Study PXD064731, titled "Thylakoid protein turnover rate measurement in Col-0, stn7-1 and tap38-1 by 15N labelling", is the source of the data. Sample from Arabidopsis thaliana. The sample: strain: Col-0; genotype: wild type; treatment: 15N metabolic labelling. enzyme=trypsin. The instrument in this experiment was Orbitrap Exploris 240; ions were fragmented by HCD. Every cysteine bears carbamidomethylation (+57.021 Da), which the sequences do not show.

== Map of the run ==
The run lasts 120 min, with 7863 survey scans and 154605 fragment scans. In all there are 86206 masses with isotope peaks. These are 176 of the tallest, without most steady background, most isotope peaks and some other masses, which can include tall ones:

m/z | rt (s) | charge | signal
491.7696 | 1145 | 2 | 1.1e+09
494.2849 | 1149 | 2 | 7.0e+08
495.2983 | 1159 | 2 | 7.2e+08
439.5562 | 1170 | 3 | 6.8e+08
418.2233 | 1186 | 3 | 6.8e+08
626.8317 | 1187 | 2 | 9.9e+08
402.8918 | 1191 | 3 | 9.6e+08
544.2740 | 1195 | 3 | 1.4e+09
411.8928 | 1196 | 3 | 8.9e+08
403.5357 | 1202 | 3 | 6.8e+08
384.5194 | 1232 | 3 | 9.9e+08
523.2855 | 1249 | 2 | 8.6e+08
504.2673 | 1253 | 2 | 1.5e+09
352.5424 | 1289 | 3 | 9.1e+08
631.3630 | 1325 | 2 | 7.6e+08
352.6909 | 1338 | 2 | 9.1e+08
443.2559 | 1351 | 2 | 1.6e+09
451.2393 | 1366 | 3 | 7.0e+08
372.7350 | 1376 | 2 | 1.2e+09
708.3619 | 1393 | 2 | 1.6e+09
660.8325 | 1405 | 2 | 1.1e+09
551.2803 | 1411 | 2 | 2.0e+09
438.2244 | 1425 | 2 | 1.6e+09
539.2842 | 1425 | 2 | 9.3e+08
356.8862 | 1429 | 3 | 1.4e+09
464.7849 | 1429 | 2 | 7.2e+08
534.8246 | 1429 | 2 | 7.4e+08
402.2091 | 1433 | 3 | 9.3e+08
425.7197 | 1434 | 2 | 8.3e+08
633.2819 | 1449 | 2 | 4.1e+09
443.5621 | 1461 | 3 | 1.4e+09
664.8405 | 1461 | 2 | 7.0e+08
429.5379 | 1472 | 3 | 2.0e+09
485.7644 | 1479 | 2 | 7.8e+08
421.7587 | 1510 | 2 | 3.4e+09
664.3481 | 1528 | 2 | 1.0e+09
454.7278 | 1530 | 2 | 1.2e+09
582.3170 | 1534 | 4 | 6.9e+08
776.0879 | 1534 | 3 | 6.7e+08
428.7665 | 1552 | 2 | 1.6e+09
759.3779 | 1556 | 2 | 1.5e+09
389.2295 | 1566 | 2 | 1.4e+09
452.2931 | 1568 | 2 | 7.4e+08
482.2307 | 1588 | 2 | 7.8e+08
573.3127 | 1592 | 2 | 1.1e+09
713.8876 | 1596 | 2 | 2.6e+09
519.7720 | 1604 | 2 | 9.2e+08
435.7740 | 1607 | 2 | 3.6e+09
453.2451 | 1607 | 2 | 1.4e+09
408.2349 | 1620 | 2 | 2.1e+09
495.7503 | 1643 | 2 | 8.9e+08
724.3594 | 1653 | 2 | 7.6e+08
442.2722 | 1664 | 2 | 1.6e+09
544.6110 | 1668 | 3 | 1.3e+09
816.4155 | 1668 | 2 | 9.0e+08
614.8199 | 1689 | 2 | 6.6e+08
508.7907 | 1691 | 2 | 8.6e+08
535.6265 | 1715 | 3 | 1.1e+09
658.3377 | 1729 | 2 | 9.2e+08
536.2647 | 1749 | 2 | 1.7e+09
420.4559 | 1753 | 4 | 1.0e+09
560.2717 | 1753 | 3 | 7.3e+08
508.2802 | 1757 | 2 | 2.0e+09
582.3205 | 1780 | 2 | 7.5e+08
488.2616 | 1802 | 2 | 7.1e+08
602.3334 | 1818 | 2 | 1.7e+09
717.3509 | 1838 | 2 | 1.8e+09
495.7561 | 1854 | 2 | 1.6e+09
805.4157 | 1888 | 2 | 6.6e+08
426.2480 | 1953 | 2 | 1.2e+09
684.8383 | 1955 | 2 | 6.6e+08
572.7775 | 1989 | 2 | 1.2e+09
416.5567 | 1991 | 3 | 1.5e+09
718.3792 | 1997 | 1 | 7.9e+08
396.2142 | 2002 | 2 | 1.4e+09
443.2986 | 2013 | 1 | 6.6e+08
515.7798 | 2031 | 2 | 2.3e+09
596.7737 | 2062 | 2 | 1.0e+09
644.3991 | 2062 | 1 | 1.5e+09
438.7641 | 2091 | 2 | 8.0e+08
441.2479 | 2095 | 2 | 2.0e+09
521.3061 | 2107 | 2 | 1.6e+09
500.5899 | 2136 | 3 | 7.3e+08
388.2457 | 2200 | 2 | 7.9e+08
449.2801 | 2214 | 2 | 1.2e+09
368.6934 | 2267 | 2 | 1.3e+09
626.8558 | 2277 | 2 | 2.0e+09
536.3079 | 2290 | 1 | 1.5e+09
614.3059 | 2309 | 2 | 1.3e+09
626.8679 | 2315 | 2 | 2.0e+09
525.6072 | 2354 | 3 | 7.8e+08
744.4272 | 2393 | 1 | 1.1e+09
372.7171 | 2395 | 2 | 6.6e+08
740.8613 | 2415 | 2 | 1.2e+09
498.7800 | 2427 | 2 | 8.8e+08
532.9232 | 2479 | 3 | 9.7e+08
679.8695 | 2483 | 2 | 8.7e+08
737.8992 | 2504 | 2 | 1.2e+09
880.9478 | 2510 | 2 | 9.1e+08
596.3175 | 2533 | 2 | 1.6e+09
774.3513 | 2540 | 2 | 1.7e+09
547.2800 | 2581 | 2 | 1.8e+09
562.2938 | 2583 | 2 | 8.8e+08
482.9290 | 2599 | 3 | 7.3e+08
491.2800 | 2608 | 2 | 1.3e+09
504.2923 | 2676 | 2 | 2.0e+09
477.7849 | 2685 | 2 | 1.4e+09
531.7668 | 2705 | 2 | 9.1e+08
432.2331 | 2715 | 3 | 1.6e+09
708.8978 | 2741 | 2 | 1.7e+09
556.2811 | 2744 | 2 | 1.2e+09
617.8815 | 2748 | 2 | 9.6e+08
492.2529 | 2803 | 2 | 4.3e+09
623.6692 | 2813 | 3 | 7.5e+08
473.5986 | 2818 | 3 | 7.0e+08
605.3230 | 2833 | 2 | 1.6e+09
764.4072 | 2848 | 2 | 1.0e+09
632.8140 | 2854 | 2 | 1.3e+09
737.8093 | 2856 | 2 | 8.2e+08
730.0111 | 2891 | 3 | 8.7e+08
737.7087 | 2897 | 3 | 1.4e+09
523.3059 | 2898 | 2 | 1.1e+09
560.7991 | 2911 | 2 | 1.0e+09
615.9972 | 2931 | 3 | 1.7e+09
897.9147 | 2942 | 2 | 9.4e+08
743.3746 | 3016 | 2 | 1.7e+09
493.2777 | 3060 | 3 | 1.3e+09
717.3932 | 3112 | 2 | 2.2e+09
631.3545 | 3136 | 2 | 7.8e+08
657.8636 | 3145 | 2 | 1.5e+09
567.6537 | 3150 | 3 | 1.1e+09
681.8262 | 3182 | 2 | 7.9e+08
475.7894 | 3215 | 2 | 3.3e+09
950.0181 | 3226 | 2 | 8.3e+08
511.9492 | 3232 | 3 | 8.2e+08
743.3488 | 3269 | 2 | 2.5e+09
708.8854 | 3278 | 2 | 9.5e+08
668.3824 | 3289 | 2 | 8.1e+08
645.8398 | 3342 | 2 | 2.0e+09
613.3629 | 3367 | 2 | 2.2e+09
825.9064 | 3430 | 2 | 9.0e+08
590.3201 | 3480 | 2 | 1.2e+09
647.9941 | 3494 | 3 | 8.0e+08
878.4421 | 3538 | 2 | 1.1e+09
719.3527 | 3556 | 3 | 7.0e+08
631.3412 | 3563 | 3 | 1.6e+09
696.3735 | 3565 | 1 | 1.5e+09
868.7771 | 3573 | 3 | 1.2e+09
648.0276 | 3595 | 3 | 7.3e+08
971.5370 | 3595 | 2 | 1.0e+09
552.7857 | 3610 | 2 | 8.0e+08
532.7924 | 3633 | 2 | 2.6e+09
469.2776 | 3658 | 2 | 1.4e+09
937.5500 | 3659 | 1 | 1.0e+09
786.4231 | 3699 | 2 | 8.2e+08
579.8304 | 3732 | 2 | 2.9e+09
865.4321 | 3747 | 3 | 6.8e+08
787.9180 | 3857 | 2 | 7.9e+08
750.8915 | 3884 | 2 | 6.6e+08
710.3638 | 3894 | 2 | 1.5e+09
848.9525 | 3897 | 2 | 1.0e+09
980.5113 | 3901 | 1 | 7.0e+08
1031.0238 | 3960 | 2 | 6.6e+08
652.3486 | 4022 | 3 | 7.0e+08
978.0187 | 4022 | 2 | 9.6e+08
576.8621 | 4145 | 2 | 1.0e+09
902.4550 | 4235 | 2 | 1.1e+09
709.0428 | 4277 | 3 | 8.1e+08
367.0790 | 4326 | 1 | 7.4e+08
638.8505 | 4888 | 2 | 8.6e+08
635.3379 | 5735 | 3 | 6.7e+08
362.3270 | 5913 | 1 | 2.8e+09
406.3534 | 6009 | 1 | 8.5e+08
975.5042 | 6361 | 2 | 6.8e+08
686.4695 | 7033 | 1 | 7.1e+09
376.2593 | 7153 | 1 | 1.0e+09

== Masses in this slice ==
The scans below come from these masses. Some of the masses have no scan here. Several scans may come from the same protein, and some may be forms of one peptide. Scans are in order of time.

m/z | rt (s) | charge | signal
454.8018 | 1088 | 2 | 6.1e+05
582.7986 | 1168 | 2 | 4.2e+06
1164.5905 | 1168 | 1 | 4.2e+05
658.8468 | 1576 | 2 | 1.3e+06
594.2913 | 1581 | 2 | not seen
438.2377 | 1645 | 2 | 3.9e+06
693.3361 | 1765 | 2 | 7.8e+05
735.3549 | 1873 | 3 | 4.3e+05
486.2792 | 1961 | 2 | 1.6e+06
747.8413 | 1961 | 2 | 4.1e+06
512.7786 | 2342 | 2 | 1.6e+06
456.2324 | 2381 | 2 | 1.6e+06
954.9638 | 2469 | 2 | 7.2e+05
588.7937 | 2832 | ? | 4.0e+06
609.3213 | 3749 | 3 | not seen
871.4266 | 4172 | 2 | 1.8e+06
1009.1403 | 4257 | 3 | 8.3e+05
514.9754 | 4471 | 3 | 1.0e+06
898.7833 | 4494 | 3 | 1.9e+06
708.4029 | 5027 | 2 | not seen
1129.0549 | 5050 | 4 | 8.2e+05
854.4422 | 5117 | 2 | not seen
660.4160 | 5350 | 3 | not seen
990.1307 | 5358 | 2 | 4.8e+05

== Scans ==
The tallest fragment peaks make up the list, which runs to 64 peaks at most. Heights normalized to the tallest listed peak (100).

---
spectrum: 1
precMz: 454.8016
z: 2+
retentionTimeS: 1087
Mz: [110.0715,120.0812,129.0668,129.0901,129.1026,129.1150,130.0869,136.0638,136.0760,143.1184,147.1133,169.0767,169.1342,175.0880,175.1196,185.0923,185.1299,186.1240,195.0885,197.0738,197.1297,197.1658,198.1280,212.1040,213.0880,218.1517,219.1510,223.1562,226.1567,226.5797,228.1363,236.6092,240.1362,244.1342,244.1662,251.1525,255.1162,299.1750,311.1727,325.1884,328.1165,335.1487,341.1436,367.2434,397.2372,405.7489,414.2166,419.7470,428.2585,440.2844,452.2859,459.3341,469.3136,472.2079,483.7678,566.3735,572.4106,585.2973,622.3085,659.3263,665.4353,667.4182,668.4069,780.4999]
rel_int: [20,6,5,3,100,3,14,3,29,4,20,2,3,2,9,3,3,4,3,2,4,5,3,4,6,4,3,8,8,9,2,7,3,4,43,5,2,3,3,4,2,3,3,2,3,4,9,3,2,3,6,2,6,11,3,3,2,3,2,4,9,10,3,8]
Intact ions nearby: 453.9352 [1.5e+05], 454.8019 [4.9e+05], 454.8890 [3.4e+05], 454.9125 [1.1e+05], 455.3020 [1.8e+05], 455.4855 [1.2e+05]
Assigned peaks: {"y1": 147.1133, "y2": 244.1662, "y4": 440.2844, "y6": 667.4182, "y7": 780.4999, "b4": 469.3136, "b5": 566.3735, "b6": 665.4353, "y1-H2O": 129.1026, "y1-NH3": 130.0869, "b4-NH3": 452.2859, "b4-H2O^2": 226.1567, "NPV internal": 311.1727, "INP internal": 325.1884}
Peptide: KIINPVPK - 99%
Protein: Putative ion channel POLLUX-like 1 (At5g02940, Q8VZM7)

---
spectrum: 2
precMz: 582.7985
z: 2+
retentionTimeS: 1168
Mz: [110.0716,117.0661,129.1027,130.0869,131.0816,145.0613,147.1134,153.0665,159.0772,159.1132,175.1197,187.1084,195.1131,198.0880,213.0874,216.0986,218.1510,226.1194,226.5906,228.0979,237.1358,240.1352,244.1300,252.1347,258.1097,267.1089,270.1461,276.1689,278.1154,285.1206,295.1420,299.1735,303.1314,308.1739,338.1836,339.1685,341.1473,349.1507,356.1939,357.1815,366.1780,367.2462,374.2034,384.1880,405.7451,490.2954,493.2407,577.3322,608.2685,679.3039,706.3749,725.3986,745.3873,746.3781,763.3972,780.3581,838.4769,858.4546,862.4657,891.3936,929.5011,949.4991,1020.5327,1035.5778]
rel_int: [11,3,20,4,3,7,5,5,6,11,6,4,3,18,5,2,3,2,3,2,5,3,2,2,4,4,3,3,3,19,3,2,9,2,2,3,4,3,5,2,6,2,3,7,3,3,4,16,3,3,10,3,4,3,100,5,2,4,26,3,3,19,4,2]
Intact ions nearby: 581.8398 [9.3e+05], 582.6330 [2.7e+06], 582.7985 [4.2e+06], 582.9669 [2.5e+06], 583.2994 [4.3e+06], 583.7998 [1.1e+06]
Assigned peaks: {"y1": 147.1134, "y7": 706.3749, "y8": 763.3972, "y9": 862.4657, "y10": 949.4991, "b2": 159.0772, "b3": 216.0986, "b4": 303.1314, "b9": 745.3873, "y1-H2O": 129.1027, "y1-NH3": 130.0869, "y8-NH3": 746.3781, "b3-H2O": 198.0880, "b4-H2O": 285.1206, "b5-H2O": 384.1880, "a2": 131.0816, "GS-CO internal": 117.0661, "GS internal": 145.0613, "SV-CO internal": 159.1132, "SV internal": 187.1084, "GSV-H2O internal": 226.1194, "GSV internal": 244.1300}
Peptide: SAGSVGKSAGSEK - 99%
Protein: Putative TNP1-like transposon protein (At2g12390, Q9SIL1)

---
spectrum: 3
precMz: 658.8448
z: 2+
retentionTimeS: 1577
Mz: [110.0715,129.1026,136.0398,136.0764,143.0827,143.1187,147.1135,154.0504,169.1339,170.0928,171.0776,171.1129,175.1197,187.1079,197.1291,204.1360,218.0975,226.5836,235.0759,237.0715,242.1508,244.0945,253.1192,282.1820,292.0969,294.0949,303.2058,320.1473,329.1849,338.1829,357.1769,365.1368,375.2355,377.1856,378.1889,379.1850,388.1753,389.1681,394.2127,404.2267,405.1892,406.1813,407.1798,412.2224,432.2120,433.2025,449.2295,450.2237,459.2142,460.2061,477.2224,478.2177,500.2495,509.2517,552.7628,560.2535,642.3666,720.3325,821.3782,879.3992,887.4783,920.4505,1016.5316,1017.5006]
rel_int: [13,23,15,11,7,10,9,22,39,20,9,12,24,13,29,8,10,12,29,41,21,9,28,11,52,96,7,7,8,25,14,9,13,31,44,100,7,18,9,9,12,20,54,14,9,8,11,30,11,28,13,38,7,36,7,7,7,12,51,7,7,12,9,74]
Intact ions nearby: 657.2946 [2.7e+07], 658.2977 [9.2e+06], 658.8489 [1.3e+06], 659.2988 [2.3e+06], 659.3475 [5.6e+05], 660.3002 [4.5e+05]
Assigned peaks: {"y1": 175.1197, "y4": 404.2267, "y7": 720.3325, "y8": 821.3782, "y9": 920.4505, "y10": 1017.5006, "y10^2": 509.2517, "b2": 187.1079, "y10-H2O^2": 500.2495, "b3-H2O": 282.1820}
Peptide: VSIPVTSNDASAR - 99%
Protein: Conserved oligomeric Golgi complex subunit 1 (COG1, Q9FFF3)

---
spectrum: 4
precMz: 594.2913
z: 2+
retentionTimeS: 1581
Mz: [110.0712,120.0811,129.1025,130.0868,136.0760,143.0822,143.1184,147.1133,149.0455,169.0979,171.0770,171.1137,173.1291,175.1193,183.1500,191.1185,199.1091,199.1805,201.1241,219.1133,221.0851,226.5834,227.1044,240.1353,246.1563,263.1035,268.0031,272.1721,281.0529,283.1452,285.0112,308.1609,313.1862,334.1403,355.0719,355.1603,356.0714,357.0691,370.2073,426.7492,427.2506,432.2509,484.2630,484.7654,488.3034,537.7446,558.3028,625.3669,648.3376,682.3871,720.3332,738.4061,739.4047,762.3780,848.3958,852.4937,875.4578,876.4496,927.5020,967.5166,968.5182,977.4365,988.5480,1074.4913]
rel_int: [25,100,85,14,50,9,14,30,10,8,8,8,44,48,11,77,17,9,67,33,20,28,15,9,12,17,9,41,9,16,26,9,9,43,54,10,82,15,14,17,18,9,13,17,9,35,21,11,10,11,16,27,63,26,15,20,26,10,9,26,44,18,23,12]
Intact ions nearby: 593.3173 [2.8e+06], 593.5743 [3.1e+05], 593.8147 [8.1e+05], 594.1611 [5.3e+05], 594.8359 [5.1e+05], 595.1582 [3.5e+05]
Assigned peaks: {"y1": 175.1193, "y2": 272.1721, "y6": 720.3332, "y7": 848.3958, "y8": 977.4365, "y9": 1074.4913, "y9^2": 537.7446, "a2": 183.1500, "imm(F)": 120.0811}
Peptide: IPEQFDGEPR - 99%
Protein: Phosphatidylglycerophosphate phosphatase 1, chloroplastic/mitochondrial (PGPP1, Q9LXR9)

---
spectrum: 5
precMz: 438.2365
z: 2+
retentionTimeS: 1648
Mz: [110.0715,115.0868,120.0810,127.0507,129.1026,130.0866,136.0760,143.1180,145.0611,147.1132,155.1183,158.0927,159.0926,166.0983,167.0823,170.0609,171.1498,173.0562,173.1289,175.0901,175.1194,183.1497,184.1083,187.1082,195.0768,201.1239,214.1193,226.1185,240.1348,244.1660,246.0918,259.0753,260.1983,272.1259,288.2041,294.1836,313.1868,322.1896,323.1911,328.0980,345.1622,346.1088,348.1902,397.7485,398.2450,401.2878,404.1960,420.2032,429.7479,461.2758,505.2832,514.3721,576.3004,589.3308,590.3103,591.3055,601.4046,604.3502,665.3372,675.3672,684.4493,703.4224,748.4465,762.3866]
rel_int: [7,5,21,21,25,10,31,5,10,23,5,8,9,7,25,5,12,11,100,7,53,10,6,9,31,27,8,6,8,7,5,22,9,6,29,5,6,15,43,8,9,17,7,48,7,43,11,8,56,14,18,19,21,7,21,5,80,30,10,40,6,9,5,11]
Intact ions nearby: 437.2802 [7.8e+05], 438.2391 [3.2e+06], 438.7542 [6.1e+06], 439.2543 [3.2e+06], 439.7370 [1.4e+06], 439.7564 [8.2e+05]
Assigned peaks: {"y1": 147.1132, "y2": 260.1983, "y4": 505.2832, "y5": 604.3502, "y6": 703.4224, "b2": 173.0562, "b3": 272.1259, "y1-H2O": 129.1026, "y1-NH3": 130.0866, "a2": 145.0611}
Peptide: GDVVNMIK - 90%
Protein: Putative ion channel POLLUX-like 1 (At5g02940, Q8VZM7)

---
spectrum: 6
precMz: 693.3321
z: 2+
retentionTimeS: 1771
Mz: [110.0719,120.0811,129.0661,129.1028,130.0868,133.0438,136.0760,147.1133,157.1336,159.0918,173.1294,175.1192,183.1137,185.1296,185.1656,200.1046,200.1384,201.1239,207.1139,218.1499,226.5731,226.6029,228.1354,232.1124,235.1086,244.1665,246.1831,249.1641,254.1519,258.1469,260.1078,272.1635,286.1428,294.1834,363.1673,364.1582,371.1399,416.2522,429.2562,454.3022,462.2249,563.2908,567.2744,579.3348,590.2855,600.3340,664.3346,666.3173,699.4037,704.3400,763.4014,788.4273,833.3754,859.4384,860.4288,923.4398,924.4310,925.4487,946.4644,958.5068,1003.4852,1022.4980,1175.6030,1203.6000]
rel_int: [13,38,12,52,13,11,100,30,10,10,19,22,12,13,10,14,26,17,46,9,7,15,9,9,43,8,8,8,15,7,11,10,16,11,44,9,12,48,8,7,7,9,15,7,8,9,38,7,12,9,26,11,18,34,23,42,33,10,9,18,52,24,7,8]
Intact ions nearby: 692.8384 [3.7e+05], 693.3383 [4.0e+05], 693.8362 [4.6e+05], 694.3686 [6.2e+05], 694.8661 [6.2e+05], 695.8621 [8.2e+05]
Assigned peaks: no ion series assigned
Peptide: no peptide assigned

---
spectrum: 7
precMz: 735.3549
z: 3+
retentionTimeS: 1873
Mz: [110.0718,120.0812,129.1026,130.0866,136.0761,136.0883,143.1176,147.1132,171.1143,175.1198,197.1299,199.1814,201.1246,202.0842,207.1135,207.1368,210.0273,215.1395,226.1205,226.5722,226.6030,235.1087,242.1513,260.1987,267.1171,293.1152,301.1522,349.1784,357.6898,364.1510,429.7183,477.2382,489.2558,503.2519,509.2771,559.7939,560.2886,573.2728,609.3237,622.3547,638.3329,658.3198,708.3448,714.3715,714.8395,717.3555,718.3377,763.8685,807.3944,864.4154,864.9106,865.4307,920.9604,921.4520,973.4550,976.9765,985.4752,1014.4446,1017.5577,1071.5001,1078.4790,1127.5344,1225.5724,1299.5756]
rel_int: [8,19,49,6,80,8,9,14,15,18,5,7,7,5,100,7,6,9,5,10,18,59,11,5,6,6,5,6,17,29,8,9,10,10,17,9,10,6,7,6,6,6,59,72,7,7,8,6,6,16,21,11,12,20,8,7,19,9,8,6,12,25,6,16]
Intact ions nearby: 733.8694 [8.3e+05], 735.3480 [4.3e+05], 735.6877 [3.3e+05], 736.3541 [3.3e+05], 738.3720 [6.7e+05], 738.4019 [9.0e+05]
Assigned peaks: {"y1": 175.1198, "y3": 489.2558, "y5": 714.3715, "y5^2": 357.6898, "y8": 973.4550, "y10": 1127.5344, "y12": 1299.5756, "y14^2": 763.8685, "y15^2": 807.3944, "y16^2": 864.4154, "y17^2": 920.9604, "y18^2": 985.4752, "b2": 235.1087, "b3": 364.1510, "b4": 477.2382, "y5-NH3^2": 349.1784, "y18-NH3^2": 976.9765, "b5-H2O": 573.2728, "a2": 207.1135, "NS internal": 202.0842, "PQ internal": 226.1205, "YE internal": 293.1152, "NSV internal": 301.1522, "imm(Y)": 136.0761, "y16^2 13C": 864.9106}
Peptide: AYELNSVKGDGPGSDPQQWR - 50% or AYEINSVKGDGPGSDPQQWR - 50%
Leucine and isoleucine cannot be told apart here.
Protein: NAD(P)-binding domain-containing protein (At4g31530, A0A654FUJ6)

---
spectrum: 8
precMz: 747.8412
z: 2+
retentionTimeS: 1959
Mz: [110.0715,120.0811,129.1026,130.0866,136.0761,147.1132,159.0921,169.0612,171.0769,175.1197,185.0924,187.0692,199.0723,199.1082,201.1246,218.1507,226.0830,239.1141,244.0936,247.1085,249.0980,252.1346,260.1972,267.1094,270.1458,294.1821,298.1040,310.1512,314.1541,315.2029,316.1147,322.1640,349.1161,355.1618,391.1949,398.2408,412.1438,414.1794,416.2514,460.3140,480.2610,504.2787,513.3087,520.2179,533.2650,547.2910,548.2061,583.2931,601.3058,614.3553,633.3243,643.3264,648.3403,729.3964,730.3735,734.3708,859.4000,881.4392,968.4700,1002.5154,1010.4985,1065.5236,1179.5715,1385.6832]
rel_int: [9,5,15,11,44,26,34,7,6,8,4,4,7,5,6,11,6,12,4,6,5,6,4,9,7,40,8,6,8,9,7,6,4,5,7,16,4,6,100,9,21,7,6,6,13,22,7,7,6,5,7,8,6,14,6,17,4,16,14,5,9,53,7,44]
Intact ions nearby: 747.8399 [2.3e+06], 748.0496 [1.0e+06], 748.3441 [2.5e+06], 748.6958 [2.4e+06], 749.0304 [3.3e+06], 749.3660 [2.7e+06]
Assigned peaks: {"y1": 175.1197, "y3": 391.1949, "y4": 504.2787, "y5": 633.3243, "y6": 734.3708, "y7": 881.4392, "y8": 968.4700, "y9": 1065.5236, "y9^2": 533.2650, "y10": 1179.5715, "b2": 187.0692, "b3": 316.1147, "b2-H2O": 169.0612, "b3-H2O": 298.1040, "b4-H2O": 412.1438, "imm(F)": 120.0811}
Peptide: EGENPSFTELSER - 99%
Protein: Putative ion channel POLLUX-like 1 (At5g02940, Q8VZM7) (or a close relative)

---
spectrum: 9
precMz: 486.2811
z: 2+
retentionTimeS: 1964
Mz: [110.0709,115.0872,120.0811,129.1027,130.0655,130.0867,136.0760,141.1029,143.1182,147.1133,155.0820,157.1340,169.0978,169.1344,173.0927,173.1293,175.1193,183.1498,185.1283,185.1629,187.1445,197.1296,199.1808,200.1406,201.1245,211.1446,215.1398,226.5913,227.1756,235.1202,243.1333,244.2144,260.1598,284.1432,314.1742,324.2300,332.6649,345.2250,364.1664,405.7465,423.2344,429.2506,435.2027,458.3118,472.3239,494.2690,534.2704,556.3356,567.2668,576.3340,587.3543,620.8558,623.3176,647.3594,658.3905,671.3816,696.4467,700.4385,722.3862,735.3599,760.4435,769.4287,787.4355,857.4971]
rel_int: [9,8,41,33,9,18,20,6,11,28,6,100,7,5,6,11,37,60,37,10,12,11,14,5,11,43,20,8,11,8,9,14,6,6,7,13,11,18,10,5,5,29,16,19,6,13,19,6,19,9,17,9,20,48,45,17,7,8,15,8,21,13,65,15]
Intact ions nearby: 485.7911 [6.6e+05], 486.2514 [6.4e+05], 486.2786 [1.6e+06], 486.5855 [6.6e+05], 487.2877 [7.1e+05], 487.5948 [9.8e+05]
Assigned peaks: {"y1": 175.1193, "y3": 345.2250, "y4": 458.3118, "y5": 587.3543, "y6": 658.3905, "y7": 787.4355, "b2": 185.1283, "b3": 314.1742, "y7-H2O": 769.4287, "a2": 157.1340}
Peptide: ALEAEIGIR - 99%
Protein: Phosphatidylglycerophosphate phosphatase 1, chloroplastic/mitochondrial (PGPP1, Q9LXR9)

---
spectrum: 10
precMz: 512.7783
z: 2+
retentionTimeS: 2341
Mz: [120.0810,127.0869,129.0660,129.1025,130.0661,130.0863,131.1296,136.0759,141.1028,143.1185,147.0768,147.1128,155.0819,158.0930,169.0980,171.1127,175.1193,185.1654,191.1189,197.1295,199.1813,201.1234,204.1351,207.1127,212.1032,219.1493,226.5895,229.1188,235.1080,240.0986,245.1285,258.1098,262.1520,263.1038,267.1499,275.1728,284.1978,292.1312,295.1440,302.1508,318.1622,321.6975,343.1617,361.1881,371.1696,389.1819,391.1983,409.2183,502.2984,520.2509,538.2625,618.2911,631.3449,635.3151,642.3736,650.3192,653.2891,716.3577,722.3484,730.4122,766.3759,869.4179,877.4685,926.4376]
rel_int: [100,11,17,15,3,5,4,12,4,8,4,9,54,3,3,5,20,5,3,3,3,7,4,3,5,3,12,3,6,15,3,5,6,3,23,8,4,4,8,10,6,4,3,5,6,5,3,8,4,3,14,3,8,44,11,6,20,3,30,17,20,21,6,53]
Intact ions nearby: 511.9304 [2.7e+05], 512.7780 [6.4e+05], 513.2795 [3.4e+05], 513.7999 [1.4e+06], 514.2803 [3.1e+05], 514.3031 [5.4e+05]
Assigned peaks: {"y1": 147.1128, "y2": 204.1351, "y3": 275.1728, "y5": 502.2984, "y6": 631.3449, "y7": 730.4122, "y8": 877.4685, "b2": 295.1440, "y1-H2O": 129.1025, "y1-NH3": 130.0863, "a2": 267.1499, "VEN internal": 343.1617, "imm(F)": 120.0810}
Peptide: FFVENIAGK - 99%
Protein: Haloacid dehalogenase-like hydrolase domain-containing protein Sgpp (SGPP, Q9ZVJ5)

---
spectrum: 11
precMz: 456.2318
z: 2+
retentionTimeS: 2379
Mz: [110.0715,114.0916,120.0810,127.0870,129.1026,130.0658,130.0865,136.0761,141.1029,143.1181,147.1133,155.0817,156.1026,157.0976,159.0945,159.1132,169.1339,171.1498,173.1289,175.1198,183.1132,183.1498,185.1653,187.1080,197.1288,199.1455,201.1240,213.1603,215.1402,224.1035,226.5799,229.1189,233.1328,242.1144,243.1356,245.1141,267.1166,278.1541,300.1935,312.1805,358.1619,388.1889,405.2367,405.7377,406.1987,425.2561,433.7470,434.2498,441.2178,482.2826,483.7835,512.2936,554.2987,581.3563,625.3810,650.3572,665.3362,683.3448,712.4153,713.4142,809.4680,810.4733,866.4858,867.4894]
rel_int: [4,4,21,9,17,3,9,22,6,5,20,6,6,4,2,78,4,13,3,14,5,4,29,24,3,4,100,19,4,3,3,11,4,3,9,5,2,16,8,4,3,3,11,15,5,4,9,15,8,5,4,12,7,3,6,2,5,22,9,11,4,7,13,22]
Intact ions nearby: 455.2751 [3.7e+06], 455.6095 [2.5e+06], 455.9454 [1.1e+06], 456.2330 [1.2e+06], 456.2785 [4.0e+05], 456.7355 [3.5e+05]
Assigned peaks: {"y1": 147.1133, "y2": 278.1541, "y3": 441.2178, "y4": 554.2987, "y5": 683.3448, "b2": 229.1189, "b3": 358.1619, "y1-H2O": 129.1026, "y1-NH3": 130.0865, "y5-H2O": 665.3362, "a2": 201.1240, "ELY-H2O internal": 388.1889, "ELY internal": 406.1987, "imm(Y)": 136.0761}
Peptide: DIELYMK - 95%
Protein: Putative ion channel POLLUX-like 1 (At5g02940, Q8VZM7)
Another precursor seems to contribute: SVIVVGPSLSLHR (3+), giving y1 175.1198, b2 187.1080, b3 300.1935, y2 312.1805, y4 512.2936, y5 625.3810, y6 712.4153, y7 809.4680, y8 866.4858

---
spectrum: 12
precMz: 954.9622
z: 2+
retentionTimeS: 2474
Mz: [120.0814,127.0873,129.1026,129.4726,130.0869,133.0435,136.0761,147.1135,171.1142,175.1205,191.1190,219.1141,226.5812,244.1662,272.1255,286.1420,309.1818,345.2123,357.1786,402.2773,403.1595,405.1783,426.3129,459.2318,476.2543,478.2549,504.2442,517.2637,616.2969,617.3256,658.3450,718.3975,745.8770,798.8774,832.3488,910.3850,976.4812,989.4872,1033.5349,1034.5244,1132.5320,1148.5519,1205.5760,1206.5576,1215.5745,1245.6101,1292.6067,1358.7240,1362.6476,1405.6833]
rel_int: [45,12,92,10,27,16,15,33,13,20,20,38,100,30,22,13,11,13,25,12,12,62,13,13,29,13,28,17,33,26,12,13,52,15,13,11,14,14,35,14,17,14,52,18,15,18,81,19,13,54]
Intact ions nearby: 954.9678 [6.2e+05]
Assigned peaks: {"y1": 147.1135, "y2": 244.1662, "y3": 345.2123, "y9": 976.4812, "y11": 1148.5519, "y12": 1205.5760, "y13": 1292.6067, "y14": 1405.6833, "b2": 219.1141, "b4": 405.1783, "b5": 504.2442, "b6": 617.3256, "y1-H2O": 129.1026, "y1-NH3": 130.0869, "a2": 191.1190, "a5": 476.2543, "ADV internal": 286.1420, "AADV internal": 357.1786, "imm(F)": 120.0814}
Peptide: FAADVLSGGDTSTNVETPK - 99%
Protein: Conserved oligomeric Golgi complex subunit 1 (COG1, Q9FFF3)

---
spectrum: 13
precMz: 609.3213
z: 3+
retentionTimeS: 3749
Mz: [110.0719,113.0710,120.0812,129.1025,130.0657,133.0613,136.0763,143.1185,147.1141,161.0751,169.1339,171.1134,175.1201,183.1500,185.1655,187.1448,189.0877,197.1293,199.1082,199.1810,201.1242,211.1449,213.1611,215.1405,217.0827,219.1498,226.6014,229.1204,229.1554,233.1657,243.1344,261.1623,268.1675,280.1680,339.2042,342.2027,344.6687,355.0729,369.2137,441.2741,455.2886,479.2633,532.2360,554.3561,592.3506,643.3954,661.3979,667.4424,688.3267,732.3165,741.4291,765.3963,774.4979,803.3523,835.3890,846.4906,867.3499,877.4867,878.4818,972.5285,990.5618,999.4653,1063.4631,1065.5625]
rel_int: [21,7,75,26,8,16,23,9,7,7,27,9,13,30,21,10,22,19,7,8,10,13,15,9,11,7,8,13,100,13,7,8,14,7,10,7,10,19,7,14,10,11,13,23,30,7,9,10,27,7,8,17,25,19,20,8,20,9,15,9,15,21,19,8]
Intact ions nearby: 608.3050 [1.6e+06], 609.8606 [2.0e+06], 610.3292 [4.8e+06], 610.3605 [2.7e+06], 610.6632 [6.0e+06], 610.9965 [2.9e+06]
Assigned peaks: {"y1": 175.1201, "y6": 688.3267, "y6^2": 344.6687, "y7": 835.3890, "b7": 765.3963, "b8": 878.4818, "imm(H)": 110.0719, "imm(F)": 120.0812}
Peptide: HNSEIALLLFPDDVSR - 90%
Protein: Haloacid dehalogenase-like hydrolase domain-containing protein Sgpp (SGPP, Q9ZVJ5)

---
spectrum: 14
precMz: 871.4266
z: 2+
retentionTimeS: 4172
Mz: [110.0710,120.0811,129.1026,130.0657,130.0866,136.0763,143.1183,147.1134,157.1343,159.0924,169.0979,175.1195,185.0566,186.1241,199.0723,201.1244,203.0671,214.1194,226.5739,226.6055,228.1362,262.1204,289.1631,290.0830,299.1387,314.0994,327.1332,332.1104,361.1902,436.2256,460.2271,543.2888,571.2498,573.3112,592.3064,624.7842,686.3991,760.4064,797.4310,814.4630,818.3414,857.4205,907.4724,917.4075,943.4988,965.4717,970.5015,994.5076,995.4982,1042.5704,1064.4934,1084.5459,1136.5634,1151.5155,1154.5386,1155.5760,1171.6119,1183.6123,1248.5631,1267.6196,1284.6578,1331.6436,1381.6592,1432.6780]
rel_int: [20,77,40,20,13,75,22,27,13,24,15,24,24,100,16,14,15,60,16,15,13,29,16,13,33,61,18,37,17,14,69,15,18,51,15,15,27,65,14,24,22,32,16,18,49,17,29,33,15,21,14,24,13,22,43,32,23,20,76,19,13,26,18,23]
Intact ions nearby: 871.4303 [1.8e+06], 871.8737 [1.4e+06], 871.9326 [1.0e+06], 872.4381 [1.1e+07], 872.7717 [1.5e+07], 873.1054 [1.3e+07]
Assigned peaks: {"y1": 147.1134, "y4": 436.2256, "y7": 760.4064, "y8": 907.4724, "y9": 994.5076, "y10": 1154.5386, "y11": 1267.6196, "y12": 1381.6592, "b2": 214.1194, "b3": 361.1902, "y1-H2O": 129.1026, "y1-NH3": 130.0866, "a2": 186.1241, "imm(F)": 120.0811}
Peptide: NVFNLCSFPNLTGMK - 99%
Protein: Putative ion channel POLLUX-like 1 (At5g02940, Q8VZM7)
Another precursor seems to contribute: DSEYPSFVFDDYMK (2+), giving b2 203.0671, b3 332.1104, y6 818.3414, y7 917.4075, y9 1151.5155, y10 1248.5631

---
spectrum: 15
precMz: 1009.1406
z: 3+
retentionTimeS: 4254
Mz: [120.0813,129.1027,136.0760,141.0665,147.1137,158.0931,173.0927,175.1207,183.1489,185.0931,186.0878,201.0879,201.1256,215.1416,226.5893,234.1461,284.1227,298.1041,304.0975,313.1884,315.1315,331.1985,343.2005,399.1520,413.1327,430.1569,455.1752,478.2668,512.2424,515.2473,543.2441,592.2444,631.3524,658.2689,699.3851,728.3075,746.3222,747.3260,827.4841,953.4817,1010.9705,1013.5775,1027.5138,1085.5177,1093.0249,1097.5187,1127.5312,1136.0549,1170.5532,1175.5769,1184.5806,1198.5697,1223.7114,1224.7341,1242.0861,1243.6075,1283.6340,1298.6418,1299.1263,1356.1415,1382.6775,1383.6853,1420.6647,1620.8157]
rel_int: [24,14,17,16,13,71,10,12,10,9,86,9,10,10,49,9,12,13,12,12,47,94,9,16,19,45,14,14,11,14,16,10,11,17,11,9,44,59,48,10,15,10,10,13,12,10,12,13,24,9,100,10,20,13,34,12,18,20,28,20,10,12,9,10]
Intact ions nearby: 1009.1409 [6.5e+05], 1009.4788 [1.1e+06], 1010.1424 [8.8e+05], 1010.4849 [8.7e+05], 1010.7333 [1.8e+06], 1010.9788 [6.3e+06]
Assigned peaks: {"y1": 147.1137, "y2": 234.1461, "y3": 331.1985, "y4": 478.2668, "y11": 1170.5532, "y12": 1283.6340, "y15": 1620.8157, "y18^2": 953.4817, "y21^2": 1136.0549, "y22^2": 1184.5806, "y23^2": 1242.0861, "y24^2": 1298.6418, "y25^2": 1356.1415, "y26^2": 1420.6647, "b2": 186.0878, "b3": 315.1315, "b4": 430.1569, "b5": 543.2441, "b6": 658.2689, "y1-H2O": 129.1027, "y3-H2O": 313.1884, "y21-NH3^2": 1127.5312, "y22-H2O^2": 1175.5769, "b3-NH3": 298.1041, "b4-NH3": 413.1327, "a2": 158.0931, "a5": 515.2473, "TA internal": 173.0927, "PS internal": 185.0931, "AE internal": 201.0879, "VT internal": 201.1256, "PSMFE internal": 592.2444, "imm(F)": 120.0813}
Peptide: NAEDLDPSMFEGVTHVICTTGTTAFPSK - 99%
Protein: NAD(P)-binding domain-containing protein (At4g31530, A0A654FUJ6)

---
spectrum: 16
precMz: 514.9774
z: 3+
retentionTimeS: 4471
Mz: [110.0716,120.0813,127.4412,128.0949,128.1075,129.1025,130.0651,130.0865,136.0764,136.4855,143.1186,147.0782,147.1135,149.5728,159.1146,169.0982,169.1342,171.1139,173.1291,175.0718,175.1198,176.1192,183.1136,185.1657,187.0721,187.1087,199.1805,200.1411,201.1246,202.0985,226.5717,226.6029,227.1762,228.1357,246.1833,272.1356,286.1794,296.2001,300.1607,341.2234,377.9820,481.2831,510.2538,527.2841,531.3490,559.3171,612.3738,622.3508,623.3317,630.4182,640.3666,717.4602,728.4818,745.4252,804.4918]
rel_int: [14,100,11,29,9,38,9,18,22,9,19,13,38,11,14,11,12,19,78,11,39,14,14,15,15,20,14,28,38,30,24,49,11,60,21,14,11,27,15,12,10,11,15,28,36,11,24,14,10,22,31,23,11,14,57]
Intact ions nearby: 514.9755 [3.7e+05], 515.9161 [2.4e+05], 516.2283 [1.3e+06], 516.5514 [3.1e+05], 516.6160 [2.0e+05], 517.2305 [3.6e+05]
Assigned peaks: {"y1": 147.1135, "y2": 246.1833, "y3^2": 173.1291, "y5": 531.3490, "y6": 630.4182, "y7": 717.4602, "y8": 804.4918, "b2": 228.1357, "b3": 341.2234, "b5": 527.2841, "b6": 640.3666, "y1-H2O": 129.1025, "y1-NH3": 130.0865, "b5-NH3": 510.2538, "b6-H2O": 622.3508, "b6-NH3": 623.3317, "a2": 200.1411, "a6": 612.3738, "VSV internal": 286.1794}
Peptide: INIEGIVSSVSVVVK - 99%
Protein: Phosphatidylglycerophosphate phosphatase 1, chloroplastic/mitochondrial (PGPP1, Q9LXR9)

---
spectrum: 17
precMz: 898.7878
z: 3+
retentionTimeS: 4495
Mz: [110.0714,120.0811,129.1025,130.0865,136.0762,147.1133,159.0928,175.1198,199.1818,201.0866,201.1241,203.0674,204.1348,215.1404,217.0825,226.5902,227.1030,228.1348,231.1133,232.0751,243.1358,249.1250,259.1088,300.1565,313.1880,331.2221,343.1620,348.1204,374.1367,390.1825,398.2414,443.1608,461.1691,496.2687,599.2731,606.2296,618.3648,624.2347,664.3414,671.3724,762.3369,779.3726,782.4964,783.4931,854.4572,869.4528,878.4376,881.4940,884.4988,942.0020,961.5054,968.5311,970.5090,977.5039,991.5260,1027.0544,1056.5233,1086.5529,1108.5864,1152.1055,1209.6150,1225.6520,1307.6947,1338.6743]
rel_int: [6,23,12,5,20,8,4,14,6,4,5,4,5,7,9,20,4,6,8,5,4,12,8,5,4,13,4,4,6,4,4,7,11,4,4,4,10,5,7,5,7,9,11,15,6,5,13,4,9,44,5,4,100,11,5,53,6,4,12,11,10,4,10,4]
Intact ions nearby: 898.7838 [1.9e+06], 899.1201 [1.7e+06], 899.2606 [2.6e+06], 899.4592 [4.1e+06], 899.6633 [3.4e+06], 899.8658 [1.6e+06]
Assigned peaks: {"y1": 175.1198, "y2": 331.2221, "y7": 884.4988, "y9": 1086.5529, "y17^2": 942.0020, "y18^2": 970.5090, "y19^2": 1027.0544, "y20^2": 1108.5864, "y21^2": 1152.1055, "y22^2": 1209.6150, "y18-H2O^2": 961.5054, "b2-H2O": 259.1088, "b3-H2O": 374.1367, "b4-H2O": 461.1691, "b5-H2O": 624.2347, "a2": 249.1250, "SL internal": 201.1241, "DS internal": 203.0674, "LE-CO internal": 215.1404, "LE internal": 243.1358, "imm(F)": 120.0811, "imm(Y)": 136.0762}
Peptide: EFDSYLGPGSSLEILSDVPLEDRR - 90%
Protein: Putative ion channel POLLUX-like 1 (At5g02940, Q8VZM7)
Another precursor seems to contribute: LGEHNIDVLEGNEQFINAAKIITHPNFNGNTLDNDIM[Oxidation]LIK (5+), giving y1 147.1133, b3 300.1565, b6 664.3414, b7 779.3726, b8 878.4376, y8 977.5039, b9 991.5260

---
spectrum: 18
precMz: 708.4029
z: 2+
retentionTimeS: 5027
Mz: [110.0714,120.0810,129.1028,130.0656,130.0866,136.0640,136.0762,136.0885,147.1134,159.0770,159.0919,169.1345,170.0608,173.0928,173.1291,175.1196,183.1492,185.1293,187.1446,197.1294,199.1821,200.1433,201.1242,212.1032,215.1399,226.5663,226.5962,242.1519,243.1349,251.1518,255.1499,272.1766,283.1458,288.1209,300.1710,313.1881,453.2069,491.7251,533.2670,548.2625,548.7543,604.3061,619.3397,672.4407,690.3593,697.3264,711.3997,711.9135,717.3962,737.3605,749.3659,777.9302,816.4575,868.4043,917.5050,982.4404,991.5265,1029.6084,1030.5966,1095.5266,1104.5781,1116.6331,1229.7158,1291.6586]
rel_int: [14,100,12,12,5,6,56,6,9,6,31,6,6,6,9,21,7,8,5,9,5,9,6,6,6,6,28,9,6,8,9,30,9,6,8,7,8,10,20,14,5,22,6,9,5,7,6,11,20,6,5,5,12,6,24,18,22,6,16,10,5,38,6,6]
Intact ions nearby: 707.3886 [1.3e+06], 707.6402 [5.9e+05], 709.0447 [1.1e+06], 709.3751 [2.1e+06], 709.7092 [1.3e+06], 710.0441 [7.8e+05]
Assigned peaks: {"y1": 175.1196, "y6": 672.4407, "y9": 1029.6084, "y10": 1116.6331, "y11": 1229.7158, "b2": 300.1710, "a2": 272.1766, "imm(W)": 159.0919}
Peptide: WLSDELSAILLR - 90%
Protein: Conserved oligomeric Golgi complex subunit 1 (COG1, Q9FFF3)
Another precursor seems to contribute: HLSDPFGNNLLTVIAGTAER (3+), giving b2 251.1518, y5 533.2670, y6 604.3061, y7 717.3962, y8 816.4575, b8 868.4043, y9 917.5050, b9 982.4404, y10 1030.5966, b10 1095.5266

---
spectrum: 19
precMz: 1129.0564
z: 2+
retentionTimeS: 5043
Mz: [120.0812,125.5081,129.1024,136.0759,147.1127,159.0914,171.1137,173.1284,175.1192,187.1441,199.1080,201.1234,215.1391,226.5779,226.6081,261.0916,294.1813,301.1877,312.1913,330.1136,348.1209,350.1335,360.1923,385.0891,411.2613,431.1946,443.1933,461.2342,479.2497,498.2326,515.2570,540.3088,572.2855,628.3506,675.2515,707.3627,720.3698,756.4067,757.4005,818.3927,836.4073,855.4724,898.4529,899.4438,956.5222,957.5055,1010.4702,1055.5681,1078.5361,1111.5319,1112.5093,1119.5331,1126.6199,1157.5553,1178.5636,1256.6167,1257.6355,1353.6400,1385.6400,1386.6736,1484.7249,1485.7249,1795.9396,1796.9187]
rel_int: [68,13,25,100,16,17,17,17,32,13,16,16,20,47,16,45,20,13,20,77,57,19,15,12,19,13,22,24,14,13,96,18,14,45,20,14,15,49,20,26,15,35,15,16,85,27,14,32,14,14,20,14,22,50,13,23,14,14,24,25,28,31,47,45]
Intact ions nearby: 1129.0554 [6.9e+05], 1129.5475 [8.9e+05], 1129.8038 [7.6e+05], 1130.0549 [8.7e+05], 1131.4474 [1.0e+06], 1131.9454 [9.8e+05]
Assigned peaks: {"y1": 147.1127, "y10": 1157.5553, "y11": 1256.6167, "y12": 1385.6400, "y13": 1484.7249, "y16": 1795.9396, "y16^2": 898.4529, "b2": 261.0916, "b3": 348.1209, "y1-H2O": 129.1024, "b3-H2O": 330.1136, "b4-H2O": 443.1933, "precursor-H2O^2": 1119.5331, "IPT-H2O internal": 294.1813, "IPT internal": 312.1913, "PTIV internal": 411.2613, "imm(Y)": 136.0759, "y13 13C": 1485.7249}
Peptide: MESIPTIVEVSSSNMYDLLK with an M+1 precursor - 90%
Protein: Putative ion channel POLLUX-like 1 (At5g02940, Q8VZM7)

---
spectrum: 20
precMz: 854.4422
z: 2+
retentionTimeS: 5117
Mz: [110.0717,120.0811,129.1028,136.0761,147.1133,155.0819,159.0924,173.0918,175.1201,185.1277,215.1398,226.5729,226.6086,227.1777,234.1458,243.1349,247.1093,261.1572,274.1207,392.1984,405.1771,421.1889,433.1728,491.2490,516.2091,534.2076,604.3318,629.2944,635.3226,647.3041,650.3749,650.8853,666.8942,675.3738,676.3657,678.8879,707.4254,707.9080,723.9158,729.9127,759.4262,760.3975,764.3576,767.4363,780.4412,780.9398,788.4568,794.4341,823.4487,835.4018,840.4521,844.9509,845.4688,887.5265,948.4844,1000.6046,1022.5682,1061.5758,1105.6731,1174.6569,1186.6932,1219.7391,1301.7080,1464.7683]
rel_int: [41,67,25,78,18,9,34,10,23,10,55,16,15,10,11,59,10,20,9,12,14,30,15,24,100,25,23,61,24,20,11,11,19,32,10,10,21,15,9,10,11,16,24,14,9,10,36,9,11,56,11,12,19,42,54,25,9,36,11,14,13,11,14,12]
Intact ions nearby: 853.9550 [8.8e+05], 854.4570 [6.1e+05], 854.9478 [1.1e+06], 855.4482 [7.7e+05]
Assigned peaks: {"y1": 147.1133, "y2": 261.1572, "y3": 421.1889, "y5": 635.3226, "y6": 764.3576, "y7": 835.4018, "y8": 948.4844, "y9": 1061.5758, "y10": 1174.6569, "b4": 433.1728, "b6": 647.3041, "b7": 760.3975, "y1-H2O": 129.1028, "b5-H2O": 516.2091, "b6-H2O": 629.2944, "a4": 405.1771, "imm(Y)": 136.0761}
Peptide: [Gln->pyro-Glu]-QSAYTLLLAETICNK - 99%
Protein: Putative ion channel POLLUX-like 1 (At5g02940, Q8VZM7)
Another precursor seems to contribute: IEYDWLVLALGAESK (2+), giving y2 234.1458, b2 243.1349, y5 491.2490, y6 604.3318, y7 675.3738, y8 788.4568, y9 887.5265, y10 1000.6046, y11 1186.6932, y12 1301.7080

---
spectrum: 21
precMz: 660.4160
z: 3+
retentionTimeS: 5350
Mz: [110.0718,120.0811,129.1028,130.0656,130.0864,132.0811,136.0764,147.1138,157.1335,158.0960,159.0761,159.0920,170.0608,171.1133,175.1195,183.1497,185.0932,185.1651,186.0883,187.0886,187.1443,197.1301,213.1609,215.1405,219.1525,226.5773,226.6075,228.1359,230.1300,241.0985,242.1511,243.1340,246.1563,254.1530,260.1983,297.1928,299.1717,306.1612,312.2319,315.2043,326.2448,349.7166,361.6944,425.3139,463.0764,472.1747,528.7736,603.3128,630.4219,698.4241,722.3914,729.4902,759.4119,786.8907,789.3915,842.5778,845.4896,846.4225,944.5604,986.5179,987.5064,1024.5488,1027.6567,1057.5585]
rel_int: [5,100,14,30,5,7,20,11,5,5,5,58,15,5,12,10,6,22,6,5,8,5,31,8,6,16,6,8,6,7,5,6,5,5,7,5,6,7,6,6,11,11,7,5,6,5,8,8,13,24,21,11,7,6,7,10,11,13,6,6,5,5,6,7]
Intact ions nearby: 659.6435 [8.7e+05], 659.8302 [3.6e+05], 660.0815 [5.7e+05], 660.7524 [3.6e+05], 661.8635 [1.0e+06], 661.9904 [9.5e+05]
Assigned peaks: {"y1": 147.1138, "y2": 260.1983, "y3^2": 187.1443, "y6": 630.4219, "y7": 729.4902, "y8": 842.5778, "y10": 1027.6567, "b2": 213.1609, "b3": 326.2448, "b4": 425.3139, "y1-H2O": 129.1028, "y1-NH3": 130.0864, "a2": 185.1651}
Peptide: LVLVVGGTGGVGQLVVASLLK - 99%
Protein: NAD(P)-binding domain-containing protein (At4g31530, A0A654FUJ6)

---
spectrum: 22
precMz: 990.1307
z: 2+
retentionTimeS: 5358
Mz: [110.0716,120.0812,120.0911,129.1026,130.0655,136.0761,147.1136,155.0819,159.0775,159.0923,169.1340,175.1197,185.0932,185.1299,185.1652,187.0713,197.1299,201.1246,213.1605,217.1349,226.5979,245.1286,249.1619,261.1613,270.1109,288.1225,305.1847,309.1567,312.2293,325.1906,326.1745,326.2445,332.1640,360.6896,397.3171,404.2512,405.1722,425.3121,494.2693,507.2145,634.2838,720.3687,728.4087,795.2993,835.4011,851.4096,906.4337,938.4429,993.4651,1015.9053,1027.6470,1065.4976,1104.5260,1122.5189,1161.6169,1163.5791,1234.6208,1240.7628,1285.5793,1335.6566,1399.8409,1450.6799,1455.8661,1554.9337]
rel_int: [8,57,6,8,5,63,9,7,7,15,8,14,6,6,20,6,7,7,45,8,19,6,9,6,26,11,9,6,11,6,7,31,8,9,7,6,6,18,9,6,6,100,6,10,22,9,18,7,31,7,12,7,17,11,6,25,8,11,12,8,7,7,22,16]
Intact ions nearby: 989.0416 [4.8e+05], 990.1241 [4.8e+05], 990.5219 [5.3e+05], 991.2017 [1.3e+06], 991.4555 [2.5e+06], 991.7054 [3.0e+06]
The same neutral mass as scan 21, in a different charge state and at about the same time. The peaks in common include scan 21's b2, b3, b4, y1 and y10.
Assigned peaks: {"y1": 147.1136, "y10": 1027.6470, "y13": 1240.7628, "y16": 1455.8661, "y17": 1554.9337, "b2": 213.1605, "b3": 326.2445, "b4": 425.3121, "y1-H2O": 129.1026, "a2": 185.1652, "a4": 397.3171, "VLV internal": 312.2293}
Peptide: LVLVVGGTGGVGQLVVASLLK - 90%
Protein: NAD(P)-binding domain-containing protein (At4g31530, A0A654FUJ6)

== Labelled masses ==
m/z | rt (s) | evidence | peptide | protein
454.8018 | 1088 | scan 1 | KIINPVPK | At5g02940
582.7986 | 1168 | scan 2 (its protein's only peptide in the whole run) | SAGSVGKSAGSEK | Putative TNP1-like transposon protein (Q9SIL1) (rests on one peptide)
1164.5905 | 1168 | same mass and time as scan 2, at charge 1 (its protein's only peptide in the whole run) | SAGSVGKSAGSEK | Putative TNP1-like transposon protein (Q9SIL1) (rests on one peptide)
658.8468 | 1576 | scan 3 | VSIPVTSNDASAR | COG1
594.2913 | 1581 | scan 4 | IPEQFDGEPR | PGPP1
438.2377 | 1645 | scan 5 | GDVVNMIK | At5g02940
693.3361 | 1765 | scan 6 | unlabelled | -
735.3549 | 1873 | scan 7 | AYELNSVKGDGPGSDPQQWR (I or L uncertain) | NAD(P)-binding domain-containing protein (A0A654FUJ6)
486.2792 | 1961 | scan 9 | ALEAEIGIR | PGPP1
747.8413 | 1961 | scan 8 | EGENPSFTELSER | At5g02940 (or a close relative)
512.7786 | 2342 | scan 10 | FFVENIAGK | SGPP
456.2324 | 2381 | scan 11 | DIELYMK | At5g02940
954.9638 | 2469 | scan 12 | FAADVLSGGDTSTNVETPK | COG1
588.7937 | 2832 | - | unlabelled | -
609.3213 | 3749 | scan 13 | HNSEIALLLFPDDVSR | SGPP
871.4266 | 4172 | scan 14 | NVFNLCSFPNLTGMK | At5g02940
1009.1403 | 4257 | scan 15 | NAEDLDPSMFEGVTHVICTTGTTAFPSK | NAD(P)-binding domain-containing protein (A0A654FUJ6)
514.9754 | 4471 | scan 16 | INIEGIVSSVSVVVK | PGPP1
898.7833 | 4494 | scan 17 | EFDSYLGPGSSLEILSDVPLEDRR | At5g02940
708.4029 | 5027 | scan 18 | WLSDELSAILLR | COG1
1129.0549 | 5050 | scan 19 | MESIPTIVEVSSSNMYDLLK with an M+1 precursor | At5g02940
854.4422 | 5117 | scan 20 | [Gln->pyro-Glu]-QSAYTLLLAETICNK | At5g02940
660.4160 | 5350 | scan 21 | LVLVVGGTGGVGQLVVASLLK | NAD(P)-binding domain-containing protein (A0A654FUJ6)
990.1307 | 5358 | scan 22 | LVLVVGGTGGVGQLVVASLLK | NAD(P)-binding domain-containing protein (A0A654FUJ6)

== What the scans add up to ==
- Scans 1, 5, 8, 11, 14, 17, 19 and 20: 8 peptides of Putative ion channel POLLUX-like 1 (At5g02940, Q8VZM7). These scans cover residues 377-396, 436-450, 560-591, 661-675, 744-763 and 780-787 of its 813 residues. 1 of the peptides could also come from a close relative.
- Scans 3, 12 and 18: 3 peptides of Conserved oligomeric Golgi complex subunit 1 (COG1, Q9FFF3). These scans cover residues 718-729, 841-859 and 974-986 of its 1068 residues.
- Scans 4, 9 and 16: 3 peptides of Phosphatidylglycerophosphate phosphatase 1, chloroplastic/mitochondrial (PGPP1, Q9LXR9). These scans cover residues 95-104, 137-151 and 237-245 of its 348 residues.
- Scans 7, 15, 21 and 22: 3 peptides of NAD(P)-binding domain-containing protein (At4g31530, A0A654FUJ6). These scans cover residues 75-95, 131-158 and 296-315 of its 324 residues.
- Scans 10 and 13: 2 peptides of Haloacid dehalogenase-like hydrolase domain-containing protein Sgpp (SGPP, Q9ZVJ5). These scans cover residues 63-87 of its 244 residues.